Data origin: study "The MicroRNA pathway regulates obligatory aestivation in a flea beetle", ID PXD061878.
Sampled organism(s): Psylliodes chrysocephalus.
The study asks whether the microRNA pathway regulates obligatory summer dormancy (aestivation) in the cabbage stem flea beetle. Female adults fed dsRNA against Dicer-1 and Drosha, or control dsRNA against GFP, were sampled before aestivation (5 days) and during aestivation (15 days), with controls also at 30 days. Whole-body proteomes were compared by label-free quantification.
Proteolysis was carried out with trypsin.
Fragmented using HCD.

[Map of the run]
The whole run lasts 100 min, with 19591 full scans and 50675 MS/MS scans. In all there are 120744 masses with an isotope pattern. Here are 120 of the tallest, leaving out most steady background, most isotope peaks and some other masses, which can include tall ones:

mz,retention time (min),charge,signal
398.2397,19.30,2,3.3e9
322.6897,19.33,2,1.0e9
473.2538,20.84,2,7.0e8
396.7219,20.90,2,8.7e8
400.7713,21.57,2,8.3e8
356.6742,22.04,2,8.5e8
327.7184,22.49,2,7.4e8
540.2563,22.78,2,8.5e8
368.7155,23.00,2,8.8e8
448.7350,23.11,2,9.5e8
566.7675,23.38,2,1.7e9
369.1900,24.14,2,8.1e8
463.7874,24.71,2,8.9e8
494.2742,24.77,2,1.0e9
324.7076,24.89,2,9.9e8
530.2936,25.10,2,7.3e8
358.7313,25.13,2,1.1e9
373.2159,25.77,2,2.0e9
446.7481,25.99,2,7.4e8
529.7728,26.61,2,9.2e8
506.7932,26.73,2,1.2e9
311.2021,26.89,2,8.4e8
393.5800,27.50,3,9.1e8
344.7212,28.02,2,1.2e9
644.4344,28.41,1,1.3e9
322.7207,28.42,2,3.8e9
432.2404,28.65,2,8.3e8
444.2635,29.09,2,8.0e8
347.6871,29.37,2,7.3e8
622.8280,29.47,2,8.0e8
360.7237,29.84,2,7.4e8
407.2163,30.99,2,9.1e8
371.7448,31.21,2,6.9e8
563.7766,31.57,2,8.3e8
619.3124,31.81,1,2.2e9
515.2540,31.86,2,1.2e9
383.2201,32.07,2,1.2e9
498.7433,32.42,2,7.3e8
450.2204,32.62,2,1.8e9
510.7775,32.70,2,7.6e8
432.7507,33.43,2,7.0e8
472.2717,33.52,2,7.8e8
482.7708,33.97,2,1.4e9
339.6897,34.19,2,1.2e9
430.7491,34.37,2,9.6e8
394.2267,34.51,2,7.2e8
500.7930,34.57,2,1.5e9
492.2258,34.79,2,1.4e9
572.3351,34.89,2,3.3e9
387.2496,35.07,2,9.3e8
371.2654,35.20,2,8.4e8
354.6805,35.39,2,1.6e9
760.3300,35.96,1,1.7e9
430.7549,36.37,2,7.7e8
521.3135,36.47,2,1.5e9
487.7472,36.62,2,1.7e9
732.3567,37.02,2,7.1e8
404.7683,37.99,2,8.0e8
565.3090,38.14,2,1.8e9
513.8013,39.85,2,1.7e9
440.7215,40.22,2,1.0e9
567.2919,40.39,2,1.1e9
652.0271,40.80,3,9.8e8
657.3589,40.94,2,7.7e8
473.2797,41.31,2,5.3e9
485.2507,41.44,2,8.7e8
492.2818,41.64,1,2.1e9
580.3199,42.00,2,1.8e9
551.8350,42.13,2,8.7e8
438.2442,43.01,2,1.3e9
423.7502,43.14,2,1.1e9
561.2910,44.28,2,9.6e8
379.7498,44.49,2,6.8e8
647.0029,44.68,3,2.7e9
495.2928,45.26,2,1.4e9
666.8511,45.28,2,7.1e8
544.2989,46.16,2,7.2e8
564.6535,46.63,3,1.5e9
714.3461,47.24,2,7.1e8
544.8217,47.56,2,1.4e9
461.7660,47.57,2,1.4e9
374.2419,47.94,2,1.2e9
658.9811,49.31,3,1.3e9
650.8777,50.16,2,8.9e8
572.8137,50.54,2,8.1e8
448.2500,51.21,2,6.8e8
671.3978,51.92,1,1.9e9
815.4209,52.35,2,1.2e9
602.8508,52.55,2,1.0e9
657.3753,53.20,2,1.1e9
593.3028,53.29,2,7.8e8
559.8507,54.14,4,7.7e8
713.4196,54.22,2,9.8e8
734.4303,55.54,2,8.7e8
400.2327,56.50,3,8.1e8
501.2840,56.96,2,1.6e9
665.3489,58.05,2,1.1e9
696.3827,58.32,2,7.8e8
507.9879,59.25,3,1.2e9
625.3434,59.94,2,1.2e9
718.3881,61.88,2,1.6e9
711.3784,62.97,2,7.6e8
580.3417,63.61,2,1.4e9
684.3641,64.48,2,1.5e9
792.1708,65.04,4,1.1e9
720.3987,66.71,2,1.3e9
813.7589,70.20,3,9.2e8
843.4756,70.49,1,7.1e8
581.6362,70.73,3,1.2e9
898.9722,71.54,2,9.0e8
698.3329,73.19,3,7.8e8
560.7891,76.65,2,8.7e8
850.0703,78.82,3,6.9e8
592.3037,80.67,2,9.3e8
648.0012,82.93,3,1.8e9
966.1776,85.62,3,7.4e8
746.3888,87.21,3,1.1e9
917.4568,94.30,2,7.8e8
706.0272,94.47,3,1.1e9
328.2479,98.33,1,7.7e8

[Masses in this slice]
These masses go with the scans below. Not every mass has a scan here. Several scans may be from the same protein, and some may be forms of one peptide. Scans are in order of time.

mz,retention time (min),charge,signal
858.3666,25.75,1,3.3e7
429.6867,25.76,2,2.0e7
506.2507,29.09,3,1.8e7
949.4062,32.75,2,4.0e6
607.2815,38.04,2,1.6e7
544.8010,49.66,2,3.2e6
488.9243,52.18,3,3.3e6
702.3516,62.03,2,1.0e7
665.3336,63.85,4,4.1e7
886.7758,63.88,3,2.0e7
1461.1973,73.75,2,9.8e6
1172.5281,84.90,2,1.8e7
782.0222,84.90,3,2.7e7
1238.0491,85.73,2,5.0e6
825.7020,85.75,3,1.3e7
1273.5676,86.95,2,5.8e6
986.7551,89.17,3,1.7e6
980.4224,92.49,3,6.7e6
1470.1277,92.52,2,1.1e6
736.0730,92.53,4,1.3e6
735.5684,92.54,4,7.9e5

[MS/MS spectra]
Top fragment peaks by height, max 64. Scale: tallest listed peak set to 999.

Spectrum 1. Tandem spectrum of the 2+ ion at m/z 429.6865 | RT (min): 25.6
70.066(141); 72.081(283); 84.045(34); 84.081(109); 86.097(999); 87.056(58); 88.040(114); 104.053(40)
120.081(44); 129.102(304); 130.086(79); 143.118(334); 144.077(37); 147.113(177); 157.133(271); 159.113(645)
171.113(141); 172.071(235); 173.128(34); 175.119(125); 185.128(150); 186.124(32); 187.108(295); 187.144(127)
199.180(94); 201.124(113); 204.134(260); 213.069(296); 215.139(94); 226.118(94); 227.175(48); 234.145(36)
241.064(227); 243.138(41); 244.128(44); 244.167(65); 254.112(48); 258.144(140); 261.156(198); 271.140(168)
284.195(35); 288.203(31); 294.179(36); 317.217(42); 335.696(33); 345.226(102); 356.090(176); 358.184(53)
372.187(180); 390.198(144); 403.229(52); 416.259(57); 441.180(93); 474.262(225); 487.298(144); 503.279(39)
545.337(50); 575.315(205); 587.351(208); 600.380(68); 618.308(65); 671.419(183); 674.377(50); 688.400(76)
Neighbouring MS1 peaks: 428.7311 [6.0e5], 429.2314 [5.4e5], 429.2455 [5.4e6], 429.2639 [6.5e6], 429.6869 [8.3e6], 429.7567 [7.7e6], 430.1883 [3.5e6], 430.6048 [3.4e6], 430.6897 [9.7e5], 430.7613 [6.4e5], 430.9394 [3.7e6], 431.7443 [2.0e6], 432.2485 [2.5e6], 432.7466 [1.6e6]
Best candidate: C(pyrocam)PDIENK
Confidence in the match: good, 90%
From: Uncharacterized protein (PSYICH_LOCUS2493, A0A9P0CHA6)
Ions assigned: 70.066 [imm(P)]; 84.045 [imm(E-H2O)]; 84.081 [imm(K-NH3)]; 86.097 [imm(L/I)]; 87.056 [imm(N)]; 88.040 [imm(D)]; 129.102 [y1-H2O]; 130.086 [y1-NH3]; 147.113 [y1]; 213.069 [a2]; 241.064 [b2]; 243.138 [y4-H2O++]; 244.128 [y2-NH3]; 261.156 [y2]; 356.090 [b3]; 358.184 [y6++]; 372.187 [y3-H2O]; 390.198 [y3]; 503.279 [y4]; 618.308 [y5]

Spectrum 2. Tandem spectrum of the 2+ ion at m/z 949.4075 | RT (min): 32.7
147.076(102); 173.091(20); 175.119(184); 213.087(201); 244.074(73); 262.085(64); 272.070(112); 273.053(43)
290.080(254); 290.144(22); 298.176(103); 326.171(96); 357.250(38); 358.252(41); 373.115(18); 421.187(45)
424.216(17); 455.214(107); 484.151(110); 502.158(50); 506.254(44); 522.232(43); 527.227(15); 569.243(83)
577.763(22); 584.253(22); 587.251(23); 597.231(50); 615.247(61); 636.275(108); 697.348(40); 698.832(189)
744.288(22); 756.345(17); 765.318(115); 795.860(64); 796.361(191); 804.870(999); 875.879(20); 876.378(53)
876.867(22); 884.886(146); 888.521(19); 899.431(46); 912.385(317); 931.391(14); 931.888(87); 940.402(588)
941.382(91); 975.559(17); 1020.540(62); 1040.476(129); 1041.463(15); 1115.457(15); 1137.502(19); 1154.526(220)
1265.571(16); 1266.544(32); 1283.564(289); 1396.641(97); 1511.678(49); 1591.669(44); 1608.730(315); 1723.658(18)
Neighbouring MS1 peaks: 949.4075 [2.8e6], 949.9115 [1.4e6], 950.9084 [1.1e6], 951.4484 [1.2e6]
Best candidate: EC(cam)PDIENKFENTMDR
Confidence in the match: firm, 99%
From: Uncharacterized protein (PSYICH_LOCUS2493, A0A9P0CHA6)
Ions assigned: 175.119 [y1]; 213.087 [int. PD]; 262.085 [a2]; 272.070 [b2-H2O]; 290.080 [b2]; 290.144 [y2]; 326.171 [int. PDI]; 373.115 [int. C(cam)PD]; 421.187 [y3]; 455.214 [int. PDIE]; 484.151 [b4-H2O]; 502.158 [b4]; 522.232 [y4]; 569.243 [y9-NH3++]; 577.763 [y9++]; 587.251 [a5]; 597.231 [b5-H2O]; 615.247 [b5]; 636.275 [y5]; 697.348 [int. PDIENK]; 698.832 [y11++]; 744.288 [b6]; 756.345 [y12++]; 765.318 [y6]; 795.860 [y13-H2O++]; 796.361 [y13-NH3++]; 804.870 [y13++]; 875.879 [y14-H2O++]; 876.378 [y14-NH3++]; 884.886 [y14++]; 912.385 [y7]; 940.402 [prec-H2O++]; 1040.476 [y8]; 1137.502 [y9-NH3]; 1154.526 [y9]; 1265.571 [y10-H2O]; 1266.544 [y10-NH3]; 1283.564 [y10]; 1396.641 [y11]; 1511.678 [y12]; 1608.730 [y13]

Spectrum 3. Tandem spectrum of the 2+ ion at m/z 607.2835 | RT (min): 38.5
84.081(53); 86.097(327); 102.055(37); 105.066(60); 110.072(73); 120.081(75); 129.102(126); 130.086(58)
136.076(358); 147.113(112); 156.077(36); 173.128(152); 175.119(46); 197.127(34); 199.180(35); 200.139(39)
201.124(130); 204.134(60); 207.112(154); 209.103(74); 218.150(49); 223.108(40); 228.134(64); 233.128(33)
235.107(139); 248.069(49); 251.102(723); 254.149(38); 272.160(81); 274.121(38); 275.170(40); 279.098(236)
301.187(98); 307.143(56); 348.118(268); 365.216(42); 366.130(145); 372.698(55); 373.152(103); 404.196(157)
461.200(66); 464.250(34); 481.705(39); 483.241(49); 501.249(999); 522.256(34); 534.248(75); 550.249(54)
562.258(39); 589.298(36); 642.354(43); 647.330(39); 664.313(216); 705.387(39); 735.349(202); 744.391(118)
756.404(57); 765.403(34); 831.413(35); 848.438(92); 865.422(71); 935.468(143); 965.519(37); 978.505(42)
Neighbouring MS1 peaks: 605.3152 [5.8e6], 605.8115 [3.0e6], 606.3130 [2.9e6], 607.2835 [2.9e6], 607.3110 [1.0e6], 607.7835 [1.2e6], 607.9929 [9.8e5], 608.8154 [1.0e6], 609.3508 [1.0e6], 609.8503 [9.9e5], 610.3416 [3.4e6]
Best candidate: DYSLAYPPC(cam)K
Confidence in the match: firm, 99%
From: Uncharacterized protein (PSYICH_LOCUS2493, A0A9P0CHA6)
Ions assigned: 84.081 [imm(K-NH3)]; 86.097 [imm(L/I)]; 129.102 [y1-H2O]; 130.086 [y1-NH3]; 136.076 [imm(Y)]; 147.113 [y1]; 173.128 [int. SL-CO]; 201.124 [int. SL]; 207.112 [int. AY-CO]; 235.107 [int. AY]; 251.102 [a2]; 254.149 [int. SLA-H2O]; 272.160 [int. SLA]; 279.098 [b2]; 307.143 [y2]; 348.118 [b3-H2O]; 366.130 [b3]; 404.196 [y3]; 461.200 [b4-H2O]; 483.241 [y4-H2O]; 501.249 [y4]; 522.256 [a5]; 550.249 [b5]; 664.313 [y5]; 735.349 [y6]; 831.413 [y7-NH3]; 848.438 [y7]; 935.468 [y8]

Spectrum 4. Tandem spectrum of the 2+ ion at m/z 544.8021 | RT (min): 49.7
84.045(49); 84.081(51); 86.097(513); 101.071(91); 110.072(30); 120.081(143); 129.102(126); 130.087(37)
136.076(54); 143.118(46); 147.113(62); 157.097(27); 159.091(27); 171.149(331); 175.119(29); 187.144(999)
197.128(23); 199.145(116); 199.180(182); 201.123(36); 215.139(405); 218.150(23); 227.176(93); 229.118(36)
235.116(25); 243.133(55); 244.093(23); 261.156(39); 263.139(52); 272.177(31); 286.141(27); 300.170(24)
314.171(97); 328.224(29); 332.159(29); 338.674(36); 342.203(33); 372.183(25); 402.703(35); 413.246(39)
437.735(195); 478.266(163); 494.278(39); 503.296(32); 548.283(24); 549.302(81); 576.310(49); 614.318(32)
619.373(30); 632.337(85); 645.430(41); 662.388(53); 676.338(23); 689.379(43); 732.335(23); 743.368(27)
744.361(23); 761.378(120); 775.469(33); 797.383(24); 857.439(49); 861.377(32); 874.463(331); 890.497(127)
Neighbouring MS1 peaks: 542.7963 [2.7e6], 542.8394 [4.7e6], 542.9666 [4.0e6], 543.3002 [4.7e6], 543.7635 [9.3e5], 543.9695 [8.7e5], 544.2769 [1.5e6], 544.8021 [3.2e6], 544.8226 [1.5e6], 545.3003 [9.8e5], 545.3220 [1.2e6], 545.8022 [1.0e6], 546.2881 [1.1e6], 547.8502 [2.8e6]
Best candidate: TILEENKNK
Confidence in the match: firm, 99%
From: Uncharacterized protein (PSYICH_LOCUS2493, A0A9P0CHA6)
Ions assigned: 84.045 [imm(E-H2O)]; 84.081 [imm(K-NH3)]; 86.097 [imm(L/I)]; 129.102 [y1-H2O]; 130.087 [y1-NH3]; 147.113 [y1]; 187.144 [a2]; 197.128 [b2-H2O]; 199.180 [int. IL-CO]; 215.139 [b2]; 227.176 [int. IL]; 243.133 [int. LE]; 244.093 [int. EN]; 261.156 [y2]; 328.224 [b3]; 437.735 [y7++]; 494.278 [y8++]; 503.296 [y4]; 632.337 [y5]; 743.368 [y6-H2O]; 761.378 [y6]; 857.439 [y7-NH3]; 874.463 [y7]

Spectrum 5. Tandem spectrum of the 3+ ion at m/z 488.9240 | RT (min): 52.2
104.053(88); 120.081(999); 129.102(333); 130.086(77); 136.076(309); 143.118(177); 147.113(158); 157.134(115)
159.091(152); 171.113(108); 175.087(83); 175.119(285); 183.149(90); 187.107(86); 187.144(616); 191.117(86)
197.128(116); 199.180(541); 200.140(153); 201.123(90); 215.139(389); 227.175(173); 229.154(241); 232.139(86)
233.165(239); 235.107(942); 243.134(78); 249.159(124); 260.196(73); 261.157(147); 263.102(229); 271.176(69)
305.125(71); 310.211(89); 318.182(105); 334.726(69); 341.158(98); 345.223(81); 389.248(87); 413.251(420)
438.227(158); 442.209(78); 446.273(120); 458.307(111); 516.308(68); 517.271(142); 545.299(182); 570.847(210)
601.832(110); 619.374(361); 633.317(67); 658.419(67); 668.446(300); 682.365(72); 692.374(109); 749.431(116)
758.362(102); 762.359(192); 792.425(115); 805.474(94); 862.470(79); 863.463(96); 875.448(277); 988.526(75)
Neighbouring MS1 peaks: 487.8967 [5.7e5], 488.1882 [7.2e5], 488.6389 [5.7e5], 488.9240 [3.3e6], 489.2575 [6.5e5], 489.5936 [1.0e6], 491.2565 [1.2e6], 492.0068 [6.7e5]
Best candidate: DFITILEEN(deam)KNK
Confidence in the match: good, 95%
From: Uncharacterized protein (PSYICH_LOCUS2493, A0A9P0CHA6)
Ions assigned: 120.081 [imm(F)]; 129.102 [y1-H2O]; 130.086 [y1-NH3]; 147.113 [y1]; 235.107 [a2]; 261.157 [y2]; 263.102 [b2]; 389.248 [y3]; 438.227 [y7++]; 545.299 [y9++]; 601.832 [y10++]; 633.317 [y5]; 762.359 [y6]; 875.448 [y7]; 988.526 [y8]

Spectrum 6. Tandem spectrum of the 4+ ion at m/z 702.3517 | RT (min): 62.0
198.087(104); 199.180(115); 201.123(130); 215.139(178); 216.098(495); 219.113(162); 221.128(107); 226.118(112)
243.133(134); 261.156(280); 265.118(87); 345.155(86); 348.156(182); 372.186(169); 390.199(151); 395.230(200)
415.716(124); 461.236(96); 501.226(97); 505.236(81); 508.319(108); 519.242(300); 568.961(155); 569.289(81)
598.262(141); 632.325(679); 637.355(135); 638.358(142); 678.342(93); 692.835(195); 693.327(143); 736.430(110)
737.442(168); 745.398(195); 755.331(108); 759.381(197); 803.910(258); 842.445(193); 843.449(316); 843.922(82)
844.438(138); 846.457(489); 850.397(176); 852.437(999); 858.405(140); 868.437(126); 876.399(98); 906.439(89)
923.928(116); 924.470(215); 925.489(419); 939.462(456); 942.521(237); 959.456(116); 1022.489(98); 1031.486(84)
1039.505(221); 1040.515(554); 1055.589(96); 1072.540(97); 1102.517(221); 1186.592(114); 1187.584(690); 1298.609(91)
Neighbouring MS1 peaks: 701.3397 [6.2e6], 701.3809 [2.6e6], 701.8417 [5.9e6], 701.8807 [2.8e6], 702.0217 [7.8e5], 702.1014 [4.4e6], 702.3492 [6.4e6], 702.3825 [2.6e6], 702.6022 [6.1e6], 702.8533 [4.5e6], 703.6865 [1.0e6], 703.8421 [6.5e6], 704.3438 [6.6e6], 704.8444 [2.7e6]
Best candidate: FNKDYSLAYPPC(cam)KDFITILEENK as its M+1 isotope
Confidence in the match: firm, 99%
From: Uncharacterized protein (PSYICH_LOCUS2493, A0A9P0CHA6)
Ions assigned: 201.123 [int. SL]; 215.139 [int. IT]; 243.133 [int. LE]; 261.156 [y2]; 372.186 [y3-H2O]; 390.199 [y3]; 501.226 [y4-H2O]; 505.236 [b4]; 519.242 [y4]; 598.262 [int. PPC(cam)KD]; 632.325 [y5]; 755.331 [b6]; 803.910 [y13++]; 843.922 [y14-NH3++]; 846.457 [y7]; 850.397 [b14++]; 852.437 [y14++]; 923.928 [b15++]; 939.462 [b8]; 942.521 [y8-NH3]; 1022.489 [b17-NH3++]; 1102.517 [b9]

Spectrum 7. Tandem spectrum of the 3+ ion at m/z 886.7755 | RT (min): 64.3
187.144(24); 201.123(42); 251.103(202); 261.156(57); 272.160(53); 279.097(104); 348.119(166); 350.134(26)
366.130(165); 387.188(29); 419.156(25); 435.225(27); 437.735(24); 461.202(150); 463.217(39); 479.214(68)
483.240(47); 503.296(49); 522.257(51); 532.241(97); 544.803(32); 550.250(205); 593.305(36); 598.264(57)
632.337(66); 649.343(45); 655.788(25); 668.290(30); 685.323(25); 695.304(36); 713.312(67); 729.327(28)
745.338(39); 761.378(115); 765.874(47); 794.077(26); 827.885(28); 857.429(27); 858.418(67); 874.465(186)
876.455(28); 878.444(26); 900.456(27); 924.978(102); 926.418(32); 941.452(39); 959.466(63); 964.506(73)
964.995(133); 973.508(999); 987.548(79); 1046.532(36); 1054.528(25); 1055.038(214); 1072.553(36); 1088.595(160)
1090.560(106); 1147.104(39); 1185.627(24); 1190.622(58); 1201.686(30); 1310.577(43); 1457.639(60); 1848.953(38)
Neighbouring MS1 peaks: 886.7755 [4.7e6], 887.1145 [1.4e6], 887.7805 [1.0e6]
Against scan 3, this peptide measures about 1444.75 Da heavier. Shared peaks include scan 3's b2, b3 and b5. Moved by the same mass: scan 3's y3 to 1848.953 (y15 here).
Best candidate: DYSLAYPPC(cam)KDFITILEENKNK
Confidence in the match: firm, 99%
From: Uncharacterized protein (PSYICH_LOCUS2493, A0A9P0CHA6)
Ions assigned: 201.123 [int. SL]; 251.103 [a2]; 261.156 [y2]; 272.160 [int. SLA]; 279.097 [b2]; 348.119 [b3-H2O]; 366.130 [b3]; 435.225 [int. YSLA]; 437.735 [y7++]; 461.202 [b4-H2O]; 479.214 [b4]; 483.240 [int. PPC(cam)K]; 503.296 [y4]; 522.257 [a5]; 532.241 [b5-H2O]; 544.803 [y9++]; 550.250 [b5]; 598.264 [int. PPC(cam)KD]; 632.337 [y5]; 655.788 [b11++]; 685.323 [a6]; 695.304 [b6-H2O]; 713.312 [b6]; 729.327 [b12++]; 745.338 [int. PPC(cam)KDF]; 761.378 [y6]; 794.077 [y20+++]; 827.885 [b14-NH3++]; 857.429 [y7-NH3]; 874.465 [y7]; 876.455 [y14++]; 924.978 [y15++]; 964.506 [y16-H2O++]; 964.995 [y16-NH3++]; 973.508 [y16++]; 987.548 [y8]; 1046.532 [y17-NH3++]; 1055.038 [y17++]; 1088.595 [y9]; 1090.560 [y18++]; 1147.104 [y19++]; 1190.622 [y20++]; 1201.686 [y10]; 1310.577 [b11]; 1457.639 [b12]; 1848.953 [y15]

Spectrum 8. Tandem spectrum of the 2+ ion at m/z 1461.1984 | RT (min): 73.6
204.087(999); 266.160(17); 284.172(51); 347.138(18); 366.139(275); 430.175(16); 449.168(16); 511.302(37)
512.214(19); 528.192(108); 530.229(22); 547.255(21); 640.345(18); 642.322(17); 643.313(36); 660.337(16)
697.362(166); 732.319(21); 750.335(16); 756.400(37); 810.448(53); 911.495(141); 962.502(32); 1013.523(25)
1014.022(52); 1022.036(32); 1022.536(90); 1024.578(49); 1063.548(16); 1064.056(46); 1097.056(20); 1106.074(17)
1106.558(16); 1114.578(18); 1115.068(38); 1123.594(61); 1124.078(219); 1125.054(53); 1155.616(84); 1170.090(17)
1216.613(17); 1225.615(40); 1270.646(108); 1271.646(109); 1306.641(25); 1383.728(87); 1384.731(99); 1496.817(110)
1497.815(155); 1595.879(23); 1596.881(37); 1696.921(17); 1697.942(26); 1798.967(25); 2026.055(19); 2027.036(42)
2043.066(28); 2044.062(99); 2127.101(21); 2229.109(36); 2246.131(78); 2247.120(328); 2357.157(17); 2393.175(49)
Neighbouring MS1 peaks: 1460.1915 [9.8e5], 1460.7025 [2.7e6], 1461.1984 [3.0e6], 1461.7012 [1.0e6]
Best candidate: MNTTVLLDMITLGENIHK carrying about 876 Da of N-glycan of unsettled composition, taking the precursor as the M+2 isotope peak
Confidence in the match: good, 90%
From: Uncharacterized protein (PSYICH_LOCUS2493, A0A9P0CHA6)
Ions assigned: 204.087 [HexNAc]; 266.160 [y2-H2O]; 284.172 [y2]; 347.138 [b3]; 366.139 [HexHexNAc]; 430.175 [b4-H2O]; 511.302 [y4]; 528.192 [Hex2HexNAc]; 530.229 [b5-NH3]; 547.255 [b5]; 640.345 [y5]; 642.322 [b6-H2O]; 643.313 [b6-NH3]; 660.337 [b6]; 697.362 [y6]; 756.400 [b7-NH3]; 810.448 [y7]; 911.495 [y8]; 1022.036 [Y0++]; 1024.578 [y9]; 1155.616 [y10]; 1270.646 [y11]; 1271.646 [y11 isotope]; 1383.728 [y12]; 1384.731 [y12 isotope]; 1496.817 [y13]; 1497.815 [y13 isotope]; 1595.879 [y14]; 1596.881 [y14 isotope]; 1696.921 [y15]; 2043.066 [Y0]; 2246.131 [Y1]

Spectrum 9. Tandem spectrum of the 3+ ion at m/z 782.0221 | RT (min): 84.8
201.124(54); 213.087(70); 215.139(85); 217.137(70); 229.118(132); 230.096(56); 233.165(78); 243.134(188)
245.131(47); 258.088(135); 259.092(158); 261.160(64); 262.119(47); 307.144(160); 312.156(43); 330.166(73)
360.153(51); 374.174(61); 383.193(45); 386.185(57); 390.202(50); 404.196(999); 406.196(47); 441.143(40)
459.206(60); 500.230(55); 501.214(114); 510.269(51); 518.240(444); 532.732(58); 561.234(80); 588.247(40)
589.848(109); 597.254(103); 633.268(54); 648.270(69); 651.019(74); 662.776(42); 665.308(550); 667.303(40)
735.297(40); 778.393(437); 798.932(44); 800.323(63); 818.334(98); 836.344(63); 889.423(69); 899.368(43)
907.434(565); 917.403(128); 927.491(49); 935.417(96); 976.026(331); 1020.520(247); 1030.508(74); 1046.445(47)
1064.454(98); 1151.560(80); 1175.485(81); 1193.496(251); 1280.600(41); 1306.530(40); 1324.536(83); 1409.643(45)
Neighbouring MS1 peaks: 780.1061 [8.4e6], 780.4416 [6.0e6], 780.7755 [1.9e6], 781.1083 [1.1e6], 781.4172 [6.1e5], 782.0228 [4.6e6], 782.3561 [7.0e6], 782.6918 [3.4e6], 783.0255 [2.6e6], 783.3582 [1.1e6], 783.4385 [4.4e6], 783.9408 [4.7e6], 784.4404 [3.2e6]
Best candidate: IDTAC(cam)SSTVEEMLEIFNPC(cam)K
Confidence in the match: firm, 99%
From: Uncharacterized protein (PSYICH_LOCUS2493, A0A9P0CHA6)
Ions assigned: 201.124 [a2]; 215.139 [int. LE-CO]; 217.137 [int. ML-CO]; 229.118 [b2]; 230.096 [int. PC(cam)-CO]; 233.165 [int. IF-CO]; 243.134 [int. LE]; 245.131 [int. ML]; 258.088 [int. PC(cam)]; 259.092 [int. EE]; 261.160 [int. IF]; 262.119 [int. FN]; 307.144 [y2]; 312.156 [b3-H2O]; 330.166 [b3]; 374.174 [int. EML]; 383.193 [b4-H2O]; 386.185 [y3-H2O]; 390.202 [int. EIF]; 404.196 [y3]; 459.206 [int. TVEE]; 500.230 [y4-H2O]; 501.214 [y4-NH3]; 518.240 [y4]; 561.234 [b5]; 648.270 [b6]; 665.308 [y5]; 735.297 [b7]; 778.393 [y6]; 818.334 [b8-H2O]; 836.344 [b8]; 889.423 [y7-H2O]; 907.434 [y7]; 917.403 [b9-H2O]; 935.417 [b9]; 1020.520 [y8]; 1046.445 [b10-H2O]; 1064.454 [b10]; 1151.560 [y9]; 1175.485 [b11-H2O]; 1193.496 [b11]; 1280.600 [y10]; 1306.530 [b12-H2O]; 1324.536 [b12]; 1409.643 [y11]

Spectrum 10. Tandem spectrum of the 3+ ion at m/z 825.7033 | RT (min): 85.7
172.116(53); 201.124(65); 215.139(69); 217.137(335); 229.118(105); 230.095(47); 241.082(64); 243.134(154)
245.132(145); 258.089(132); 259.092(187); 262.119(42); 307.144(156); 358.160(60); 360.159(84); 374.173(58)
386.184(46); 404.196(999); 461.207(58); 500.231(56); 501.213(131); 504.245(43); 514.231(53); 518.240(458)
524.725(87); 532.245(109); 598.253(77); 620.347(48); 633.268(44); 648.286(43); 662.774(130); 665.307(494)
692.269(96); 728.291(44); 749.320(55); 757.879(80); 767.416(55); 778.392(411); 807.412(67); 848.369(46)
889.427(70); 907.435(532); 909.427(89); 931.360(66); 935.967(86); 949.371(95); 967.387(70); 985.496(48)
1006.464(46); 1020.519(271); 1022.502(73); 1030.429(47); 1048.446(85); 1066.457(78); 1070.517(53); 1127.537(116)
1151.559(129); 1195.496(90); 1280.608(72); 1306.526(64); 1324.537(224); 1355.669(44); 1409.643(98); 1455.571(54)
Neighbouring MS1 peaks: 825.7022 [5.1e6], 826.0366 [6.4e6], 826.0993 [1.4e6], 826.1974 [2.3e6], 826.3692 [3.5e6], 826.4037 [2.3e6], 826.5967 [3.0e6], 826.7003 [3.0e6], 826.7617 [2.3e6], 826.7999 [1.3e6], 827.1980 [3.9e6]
Relative to scan 9, this peptide measures about 131.04 Da heavier. Recurring here: scan 9's y4, y5, y6, y7, y8, y9, y10 and y11. Moved by the same mass: that scan's b2 to 360.159 (b3 here), b3 to 461.207 (b4 here), b5 to 692.269 (b6 here), b8 to 967.387 (b9 here), b9 to 1066.457 (b10 here).
Best candidate: MIDTAC(cam)SSTVEEMLEIFNPC(cam)K
Confidence in the match: firm, 99%
From: Uncharacterized protein (PSYICH_LOCUS2493, A0A9P0CHA6)
Ions assigned: 201.124 [int. TV]; 215.139 [int. LE-CO]; 217.137 [a2]; 229.118 [int. ID]; 230.095 [int. PC(cam)-CO]; 241.082 [int. EE-H2O]; 243.134 [int. LE]; 245.132 [b2]; 258.089 [int. PC(cam)]; 259.092 [int. EE]; 262.119 [int. FN]; 307.144 [y2]; 358.160 [int. VEE]; 360.159 [b3]; 374.173 [int. EML]; 386.184 [y3-H2O]; 404.196 [y3]; 461.207 [b4]; 500.231 [y4-H2O]; 501.213 [y4-NH3]; 504.245 [int. EIFN]; 514.231 [b5-H2O]; 518.240 [y4]; 532.245 [b5]; 648.286 [y5-NH3]; 665.307 [y5]; 692.269 [b6]; 778.392 [y6]; 889.427 [y7-H2O]; 907.435 [y7]; 949.371 [b9-H2O]; 967.387 [b9]; 1020.519 [y8]; 1048.446 [b10-H2O]; 1066.457 [b10]; 1151.559 [y9]; 1195.496 [b11]; 1280.608 [y10]; 1306.526 [b12-H2O]; 1324.537 [b12]; 1409.643 [y11]; 1455.571 [b13]

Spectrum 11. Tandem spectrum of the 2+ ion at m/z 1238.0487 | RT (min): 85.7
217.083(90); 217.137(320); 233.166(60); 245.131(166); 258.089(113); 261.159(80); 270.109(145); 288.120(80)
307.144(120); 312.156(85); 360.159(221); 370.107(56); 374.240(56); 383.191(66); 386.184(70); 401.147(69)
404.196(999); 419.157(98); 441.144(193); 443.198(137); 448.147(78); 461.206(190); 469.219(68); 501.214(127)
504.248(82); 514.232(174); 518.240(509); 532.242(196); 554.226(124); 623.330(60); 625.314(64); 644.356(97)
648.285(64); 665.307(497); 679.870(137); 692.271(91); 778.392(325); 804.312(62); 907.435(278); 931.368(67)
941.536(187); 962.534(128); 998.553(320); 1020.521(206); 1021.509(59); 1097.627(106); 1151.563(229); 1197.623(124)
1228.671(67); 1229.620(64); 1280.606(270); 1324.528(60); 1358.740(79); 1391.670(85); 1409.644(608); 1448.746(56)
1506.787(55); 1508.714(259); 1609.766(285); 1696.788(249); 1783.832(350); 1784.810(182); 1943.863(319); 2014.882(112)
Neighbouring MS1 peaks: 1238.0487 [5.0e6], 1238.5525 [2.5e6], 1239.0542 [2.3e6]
The same neutral mass as scan 10, in a different charge state and at about the same time. Recurring here: scan 10's y4, y5, y6, y7, y8, y9, y10 and y11.
Best candidate: MIDTAC(cam)SSTVEEMLEIFNPC(cam)K
Confidence in the match: firm, 99%
From: Uncharacterized protein (PSYICH_LOCUS2493, A0A9P0CHA6)
Ions assigned: 217.083 [int. DT]; 217.137 [a2]; 233.166 [int. IF-CO]; 245.131 [b2]; 258.089 [int. PC(cam)]; 261.159 [int. IF]; 270.109 [int. DTA-H2O]; 288.120 [int. DTA]; 307.144 [y2]; 360.159 [b3]; 386.184 [y3-H2O]; 404.196 [y3]; 443.198 [b4-H2O]; 448.147 [int. DTAC(cam)]; 461.206 [b4]; 501.214 [y4-NH3]; 504.248 [a5]; 514.232 [b5-H2O]; 518.240 [y4]; 532.242 [b5]; 648.285 [y5-NH3]; 665.307 [y5]; 692.271 [b6]; 778.392 [y6]; 907.435 [y7]; 1020.521 [y8]; 1151.563 [y9]; 1280.606 [y10]; 1324.528 [b12]; 1409.644 [y11]; 1508.714 [y12]; 1609.766 [y13]; 1696.788 [y14]; 1783.832 [y15]; 1943.863 [y16]; 2014.882 [y17]

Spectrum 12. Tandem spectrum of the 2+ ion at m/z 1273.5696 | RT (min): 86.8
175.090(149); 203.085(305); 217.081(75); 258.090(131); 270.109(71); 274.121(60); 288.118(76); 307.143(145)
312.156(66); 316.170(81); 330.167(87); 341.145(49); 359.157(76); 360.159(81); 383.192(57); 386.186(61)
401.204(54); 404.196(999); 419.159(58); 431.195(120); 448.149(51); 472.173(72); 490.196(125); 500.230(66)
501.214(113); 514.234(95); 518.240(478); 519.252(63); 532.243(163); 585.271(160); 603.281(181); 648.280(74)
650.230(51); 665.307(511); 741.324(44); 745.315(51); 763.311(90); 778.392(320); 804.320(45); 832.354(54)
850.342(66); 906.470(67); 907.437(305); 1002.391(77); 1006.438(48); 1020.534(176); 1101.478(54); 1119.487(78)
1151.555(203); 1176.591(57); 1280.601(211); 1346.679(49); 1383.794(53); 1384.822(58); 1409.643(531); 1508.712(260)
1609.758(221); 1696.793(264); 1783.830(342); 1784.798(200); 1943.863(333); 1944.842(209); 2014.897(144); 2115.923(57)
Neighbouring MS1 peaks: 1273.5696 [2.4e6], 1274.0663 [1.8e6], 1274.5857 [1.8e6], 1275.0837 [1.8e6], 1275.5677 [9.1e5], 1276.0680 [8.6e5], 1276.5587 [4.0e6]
Against scan 10, the neutral mass is about 71.04 Da heavier. Shared peaks include that scan's y3, y4, y5, y6, y7, y9, y10 and y11. Shifted by that mass: scan 10's b2 to 316.170 (b3 here), b3 to 431.195 (b4 here), b4 to 532.243 (b5 here), b5 to 603.281 (b6 here), b6 to 763.311 (b7 here).
Best candidate: AMIDTAC(cam)SSTVEEMLEIFNPC(cam)K
Confidence in the match: firm, 99%
From: Uncharacterized protein (PSYICH_LOCUS2493, A0A9P0CHA6)
Ions assigned: 175.090 [a2]; 203.085 [b2]; 217.081 [int. DT]; 258.090 [int. PC(cam)]; 270.109 [int. DTA-H2O]; 288.118 [int. DTA]; 307.143 [y2]; 312.156 [int. IDT-H2O]; 316.170 [b3]; 330.167 [int. IDT]; 360.159 [int. MID]; 386.186 [y3-H2O]; 401.204 [int. IDTA]; 404.196 [y3]; 431.195 [b4]; 448.149 [int. DTAC(cam)]; 500.230 [y4-H2O]; 501.214 [y4-NH3]; 514.234 [b5-H2O]; 518.240 [y4]; 532.243 [b5]; 585.271 [b6-H2O]; 603.281 [b6]; 648.280 [y5-NH3]; 665.307 [y5]; 763.311 [b7]; 778.392 [y6]; 850.342 [b8]; 907.437 [y7]; 1119.487 [b11-H2O]; 1151.555 [y9]; 1280.601 [y10]; 1409.643 [y11]; 1508.712 [y12]; 1609.758 [y13]; 1696.793 [y14]; 1783.830 [y15]; 1943.863 [y16]; 2014.897 [y17]; 2115.923 [y18]

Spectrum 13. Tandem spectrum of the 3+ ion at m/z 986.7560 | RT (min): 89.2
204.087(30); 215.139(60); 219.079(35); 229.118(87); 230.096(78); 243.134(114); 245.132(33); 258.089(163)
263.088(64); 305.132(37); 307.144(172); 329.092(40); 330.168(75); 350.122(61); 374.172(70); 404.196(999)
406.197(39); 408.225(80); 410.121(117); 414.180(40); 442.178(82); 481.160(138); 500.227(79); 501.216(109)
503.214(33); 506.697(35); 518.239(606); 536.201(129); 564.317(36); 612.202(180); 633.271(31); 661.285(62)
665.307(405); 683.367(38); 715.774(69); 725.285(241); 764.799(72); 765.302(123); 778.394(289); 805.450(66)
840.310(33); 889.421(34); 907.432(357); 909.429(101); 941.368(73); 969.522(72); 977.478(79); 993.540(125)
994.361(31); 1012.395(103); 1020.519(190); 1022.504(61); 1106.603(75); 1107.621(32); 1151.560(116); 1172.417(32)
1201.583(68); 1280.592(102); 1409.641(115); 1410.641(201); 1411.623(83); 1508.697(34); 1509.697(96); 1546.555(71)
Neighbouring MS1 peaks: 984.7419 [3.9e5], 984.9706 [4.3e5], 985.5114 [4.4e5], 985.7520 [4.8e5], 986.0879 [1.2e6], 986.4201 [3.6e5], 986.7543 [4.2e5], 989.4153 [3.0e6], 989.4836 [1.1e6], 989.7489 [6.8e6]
Best candidate: MMM(ox)AMIDTAC(cam)SSTVEEMLEIFNPC(cam)K as its M+3 isotope
Confidence in the match: good, 85%
Other candidates: M(ox)MMAMIDTAC(cam)SSTVEEMLEIFNPC(cam)K as its M+3 isotope [speculative, 10%]
Same sequence; the site is what is uncertain.
From: Uncharacterized protein (PSYICH_LOCUS2493, A0A9P0CHA6)
Ions assigned (best match): 215.139 [int. LE-CO]; 219.079 [int. M(ox)A]; 229.118 [int. ID]; 230.096 [int. PC(cam)-CO]; 243.134 [int. LE]; 245.132 [int. MI]; 258.089 [int. PC(cam)]; 263.088 [b2]; 307.144 [y2]; 330.168 [int. IDT]; 350.122 [int. MM(ox)A]; 374.172 [int. EML]; 404.196 [y3]; 410.121 [b3]; 481.160 [b4]; 500.227 [y4-H2O]; 501.216 [y4-NH3]; 503.214 [int. EEML]; 518.239 [y4]; 612.202 [b5]; 661.285 [b6-CH4SO]; 665.307 [y5]; 725.285 [b6]; 778.394 [y6]; 840.310 [b7]; 889.421 [y7-H2O]; 907.432 [y7]; 941.368 [b8]; 1012.395 [b9]; 1020.519 [y8]; 1151.560 [y9]; 1172.417 [b10]; 1280.592 [y10]; 1409.641 [y11]; 1410.641 [y11 isotope]; 1508.697 [y12]; 1509.697 [y12 isotope]

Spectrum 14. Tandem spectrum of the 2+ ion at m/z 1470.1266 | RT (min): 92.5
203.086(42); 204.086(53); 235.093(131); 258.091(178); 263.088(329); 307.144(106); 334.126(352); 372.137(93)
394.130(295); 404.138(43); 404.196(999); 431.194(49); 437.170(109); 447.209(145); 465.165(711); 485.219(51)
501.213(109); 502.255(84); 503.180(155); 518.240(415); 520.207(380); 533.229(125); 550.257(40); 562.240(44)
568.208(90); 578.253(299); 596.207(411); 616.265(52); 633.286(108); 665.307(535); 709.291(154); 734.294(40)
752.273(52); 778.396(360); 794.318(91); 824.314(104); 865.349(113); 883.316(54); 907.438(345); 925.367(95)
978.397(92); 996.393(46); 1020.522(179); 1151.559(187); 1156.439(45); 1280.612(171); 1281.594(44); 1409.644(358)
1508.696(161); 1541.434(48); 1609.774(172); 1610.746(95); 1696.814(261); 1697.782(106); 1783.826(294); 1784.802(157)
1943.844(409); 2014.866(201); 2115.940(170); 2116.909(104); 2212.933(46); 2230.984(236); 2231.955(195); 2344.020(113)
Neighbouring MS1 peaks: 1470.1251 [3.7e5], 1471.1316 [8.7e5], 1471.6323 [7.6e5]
Relative to scan 12, the neutral mass is about 393.11 Da heavier. Recurring here: scan 12's y11, y12, y13, y14, y15, y16, y17 and y18. Shifted by that mass: that scan's b2 to 596.207 (b5 here), b3 to 709.291 (b6 here), b4 to 824.314 (b7 here), b5 to 925.367 (b8 here), b6 to 996.393 (b9 here).
Best candidate: MMMAMIDTAC(cam)SSTVEEMLEIFNPC(cam)K
Confidence in the match: firm, 99%
From: Uncharacterized protein (PSYICH_LOCUS2493, A0A9P0CHA6)
Ions assigned: 203.086 [int. MA]; 235.093 [a2]; 258.091 [int. PC(cam)]; 263.088 [b2]; 307.144 [y2]; 334.126 [int. MMA]; 372.137 [int. NPC(cam)]; 394.130 [b3]; 404.196 [y3]; 431.194 [int. AMID]; 437.170 [a4]; 447.209 [int. MAMI]; 465.165 [b4]; 501.213 [y4-NH3]; 518.240 [y4]; 568.208 [a5]; 596.207 [b5]; 665.307 [y5]; 709.291 [b6]; 778.396 [y6]; 824.314 [b7]; 907.438 [y7]; 925.367 [b8]; 978.397 [b9-H2O]; 996.393 [b9]; 1020.522 [y8]; 1151.559 [y9]; 1156.439 [b10]; 1280.612 [y10]; 1409.644 [y11]; 1508.696 [y12]; 1609.774 [y13]; 1696.814 [y14]; 1783.826 [y15]; 1943.844 [y16]; 2014.866 [y17]; 2115.940 [y18]; 2212.933 [y19-H2O]; 2230.984 [y19]; 2344.020 [y20]

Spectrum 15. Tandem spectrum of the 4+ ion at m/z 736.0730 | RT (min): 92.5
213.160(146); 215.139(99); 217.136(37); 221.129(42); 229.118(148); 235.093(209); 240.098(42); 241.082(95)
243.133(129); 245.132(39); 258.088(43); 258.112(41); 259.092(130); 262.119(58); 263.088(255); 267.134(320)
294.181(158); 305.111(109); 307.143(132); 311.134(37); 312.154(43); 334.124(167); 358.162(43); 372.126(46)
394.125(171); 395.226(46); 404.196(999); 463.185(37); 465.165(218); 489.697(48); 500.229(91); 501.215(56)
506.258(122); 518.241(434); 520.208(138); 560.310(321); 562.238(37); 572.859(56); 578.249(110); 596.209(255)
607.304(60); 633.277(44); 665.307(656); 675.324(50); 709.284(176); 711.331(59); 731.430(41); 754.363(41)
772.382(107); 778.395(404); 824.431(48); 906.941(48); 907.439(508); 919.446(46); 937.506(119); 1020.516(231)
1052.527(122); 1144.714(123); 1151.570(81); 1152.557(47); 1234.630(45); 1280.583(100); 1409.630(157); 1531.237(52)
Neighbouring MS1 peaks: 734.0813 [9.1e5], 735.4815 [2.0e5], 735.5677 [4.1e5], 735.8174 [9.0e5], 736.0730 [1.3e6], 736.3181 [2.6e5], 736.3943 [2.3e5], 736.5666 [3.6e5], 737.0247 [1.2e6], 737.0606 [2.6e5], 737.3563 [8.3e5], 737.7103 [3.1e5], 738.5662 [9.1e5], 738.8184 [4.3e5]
Best candidate: MMMAMIDTAC(cam)SSTVEEMLEIFNPC(cam)K as its M+2 isotope
Confidence in the match: firm, 99%
From: Uncharacterized protein (PSYICH_LOCUS2493, A0A9P0CHA6)
Ions assigned: 215.139 [int. LE-CO]; 217.136 [int. MI-CO]; 229.118 [int. ID]; 235.093 [a2]; 241.082 [int. EE-H2O]; 243.133 [int. LE]; 245.132 [int. MI]; 259.092 [int. EE]; 262.119 [int. FN]; 263.088 [b2]; 307.143 [y2]; 334.124 [int. MMA]; 358.162 [int. VEE]; 394.125 [b3]; 404.196 [y3]; 465.165 [b4]; 500.229 [y4-H2O]; 501.215 [y4-NH3]; 518.241 [y4]; 596.209 [b5]; 665.307 [y5]; 709.284 [b6]; 778.395 [y6]; 907.439 [y7]; 1020.516 [y8]; 1151.570 [y9]; 1280.583 [y10]; 1409.630 [y11]

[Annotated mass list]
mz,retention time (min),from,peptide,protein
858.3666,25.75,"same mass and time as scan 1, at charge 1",C(pyrocam)PDIENK,Uncharacterized protein (A0A9P0CHA6)
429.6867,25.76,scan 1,C(pyrocam)PDIENK,Uncharacterized protein (A0A9P0CHA6)
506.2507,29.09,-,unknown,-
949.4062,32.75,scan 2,EC(cam)PDIENKFENTMDR,Uncharacterized protein (A0A9P0CHA6)
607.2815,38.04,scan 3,DYSLAYPPC(cam)K,Uncharacterized protein (A0A9P0CHA6)
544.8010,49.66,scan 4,TILEENKNK,Uncharacterized protein (A0A9P0CHA6)
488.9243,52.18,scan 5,DFITILEEN(deam)KNK,Uncharacterized protein (A0A9P0CHA6)
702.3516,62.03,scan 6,FNKDYSLAYPPC(cam)KDFITILEENK as its M+1 isotope,Uncharacterized protein (A0A9P0CHA6)
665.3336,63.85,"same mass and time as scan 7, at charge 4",DYSLAYPPC(cam)KDFITILEENKNK,Uncharacterized protein (A0A9P0CHA6)
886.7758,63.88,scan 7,DYSLAYPPC(cam)KDFITILEENKNK,Uncharacterized protein (A0A9P0CHA6)
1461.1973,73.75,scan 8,"MNTTVLLDMITLGENIHK plus an N-glycan near 876 Da; its composition is open, taking the precursor as the M+2 isotope peak",Uncharacterized protein (A0A9P0CHA6)
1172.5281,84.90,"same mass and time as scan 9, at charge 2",IDTAC(cam)SSTVEEMLEIFNPC(cam)K,Uncharacterized protein (A0A9P0CHA6)
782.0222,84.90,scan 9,IDTAC(cam)SSTVEEMLEIFNPC(cam)K,Uncharacterized protein (A0A9P0CHA6)
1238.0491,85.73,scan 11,MIDTAC(cam)SSTVEEMLEIFNPC(cam)K,Uncharacterized protein (A0A9P0CHA6)
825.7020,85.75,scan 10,MIDTAC(cam)SSTVEEMLEIFNPC(cam)K,Uncharacterized protein (A0A9P0CHA6)
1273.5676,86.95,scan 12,AMIDTAC(cam)SSTVEEMLEIFNPC(cam)K,Uncharacterized protein (A0A9P0CHA6)
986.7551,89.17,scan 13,MMM(ox)AMIDTAC(cam)SSTVEEMLEIFNPC(cam)K as its M+3 isotope (site uncertain),Uncharacterized protein (A0A9P0CHA6)
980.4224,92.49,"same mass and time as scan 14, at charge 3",MMMAMIDTAC(cam)SSTVEEMLEIFNPC(cam)K,Uncharacterized protein (A0A9P0CHA6)
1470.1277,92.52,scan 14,MMMAMIDTAC(cam)SSTVEEMLEIFNPC(cam)K,Uncharacterized protein (A0A9P0CHA6)
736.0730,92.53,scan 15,MMMAMIDTAC(cam)SSTVEEMLEIFNPC(cam)K as its M+2 isotope,Uncharacterized protein (A0A9P0CHA6)
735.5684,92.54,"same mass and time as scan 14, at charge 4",MMMAMIDTAC(cam)SSTVEEMLEIFNPC(cam)K,Uncharacterized protein (A0A9P0CHA6)

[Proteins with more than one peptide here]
- Scans 1, 2, 3, 4, 5, 6, 7, 8, 9, 10, 11, 12, 13, 14 and 15: 12 peptides of Uncharacterized protein (PSYICH_LOCUS2493, A0A9P0CHA6). These scans cover residues 42-74 and 126-175 of its 227 residues.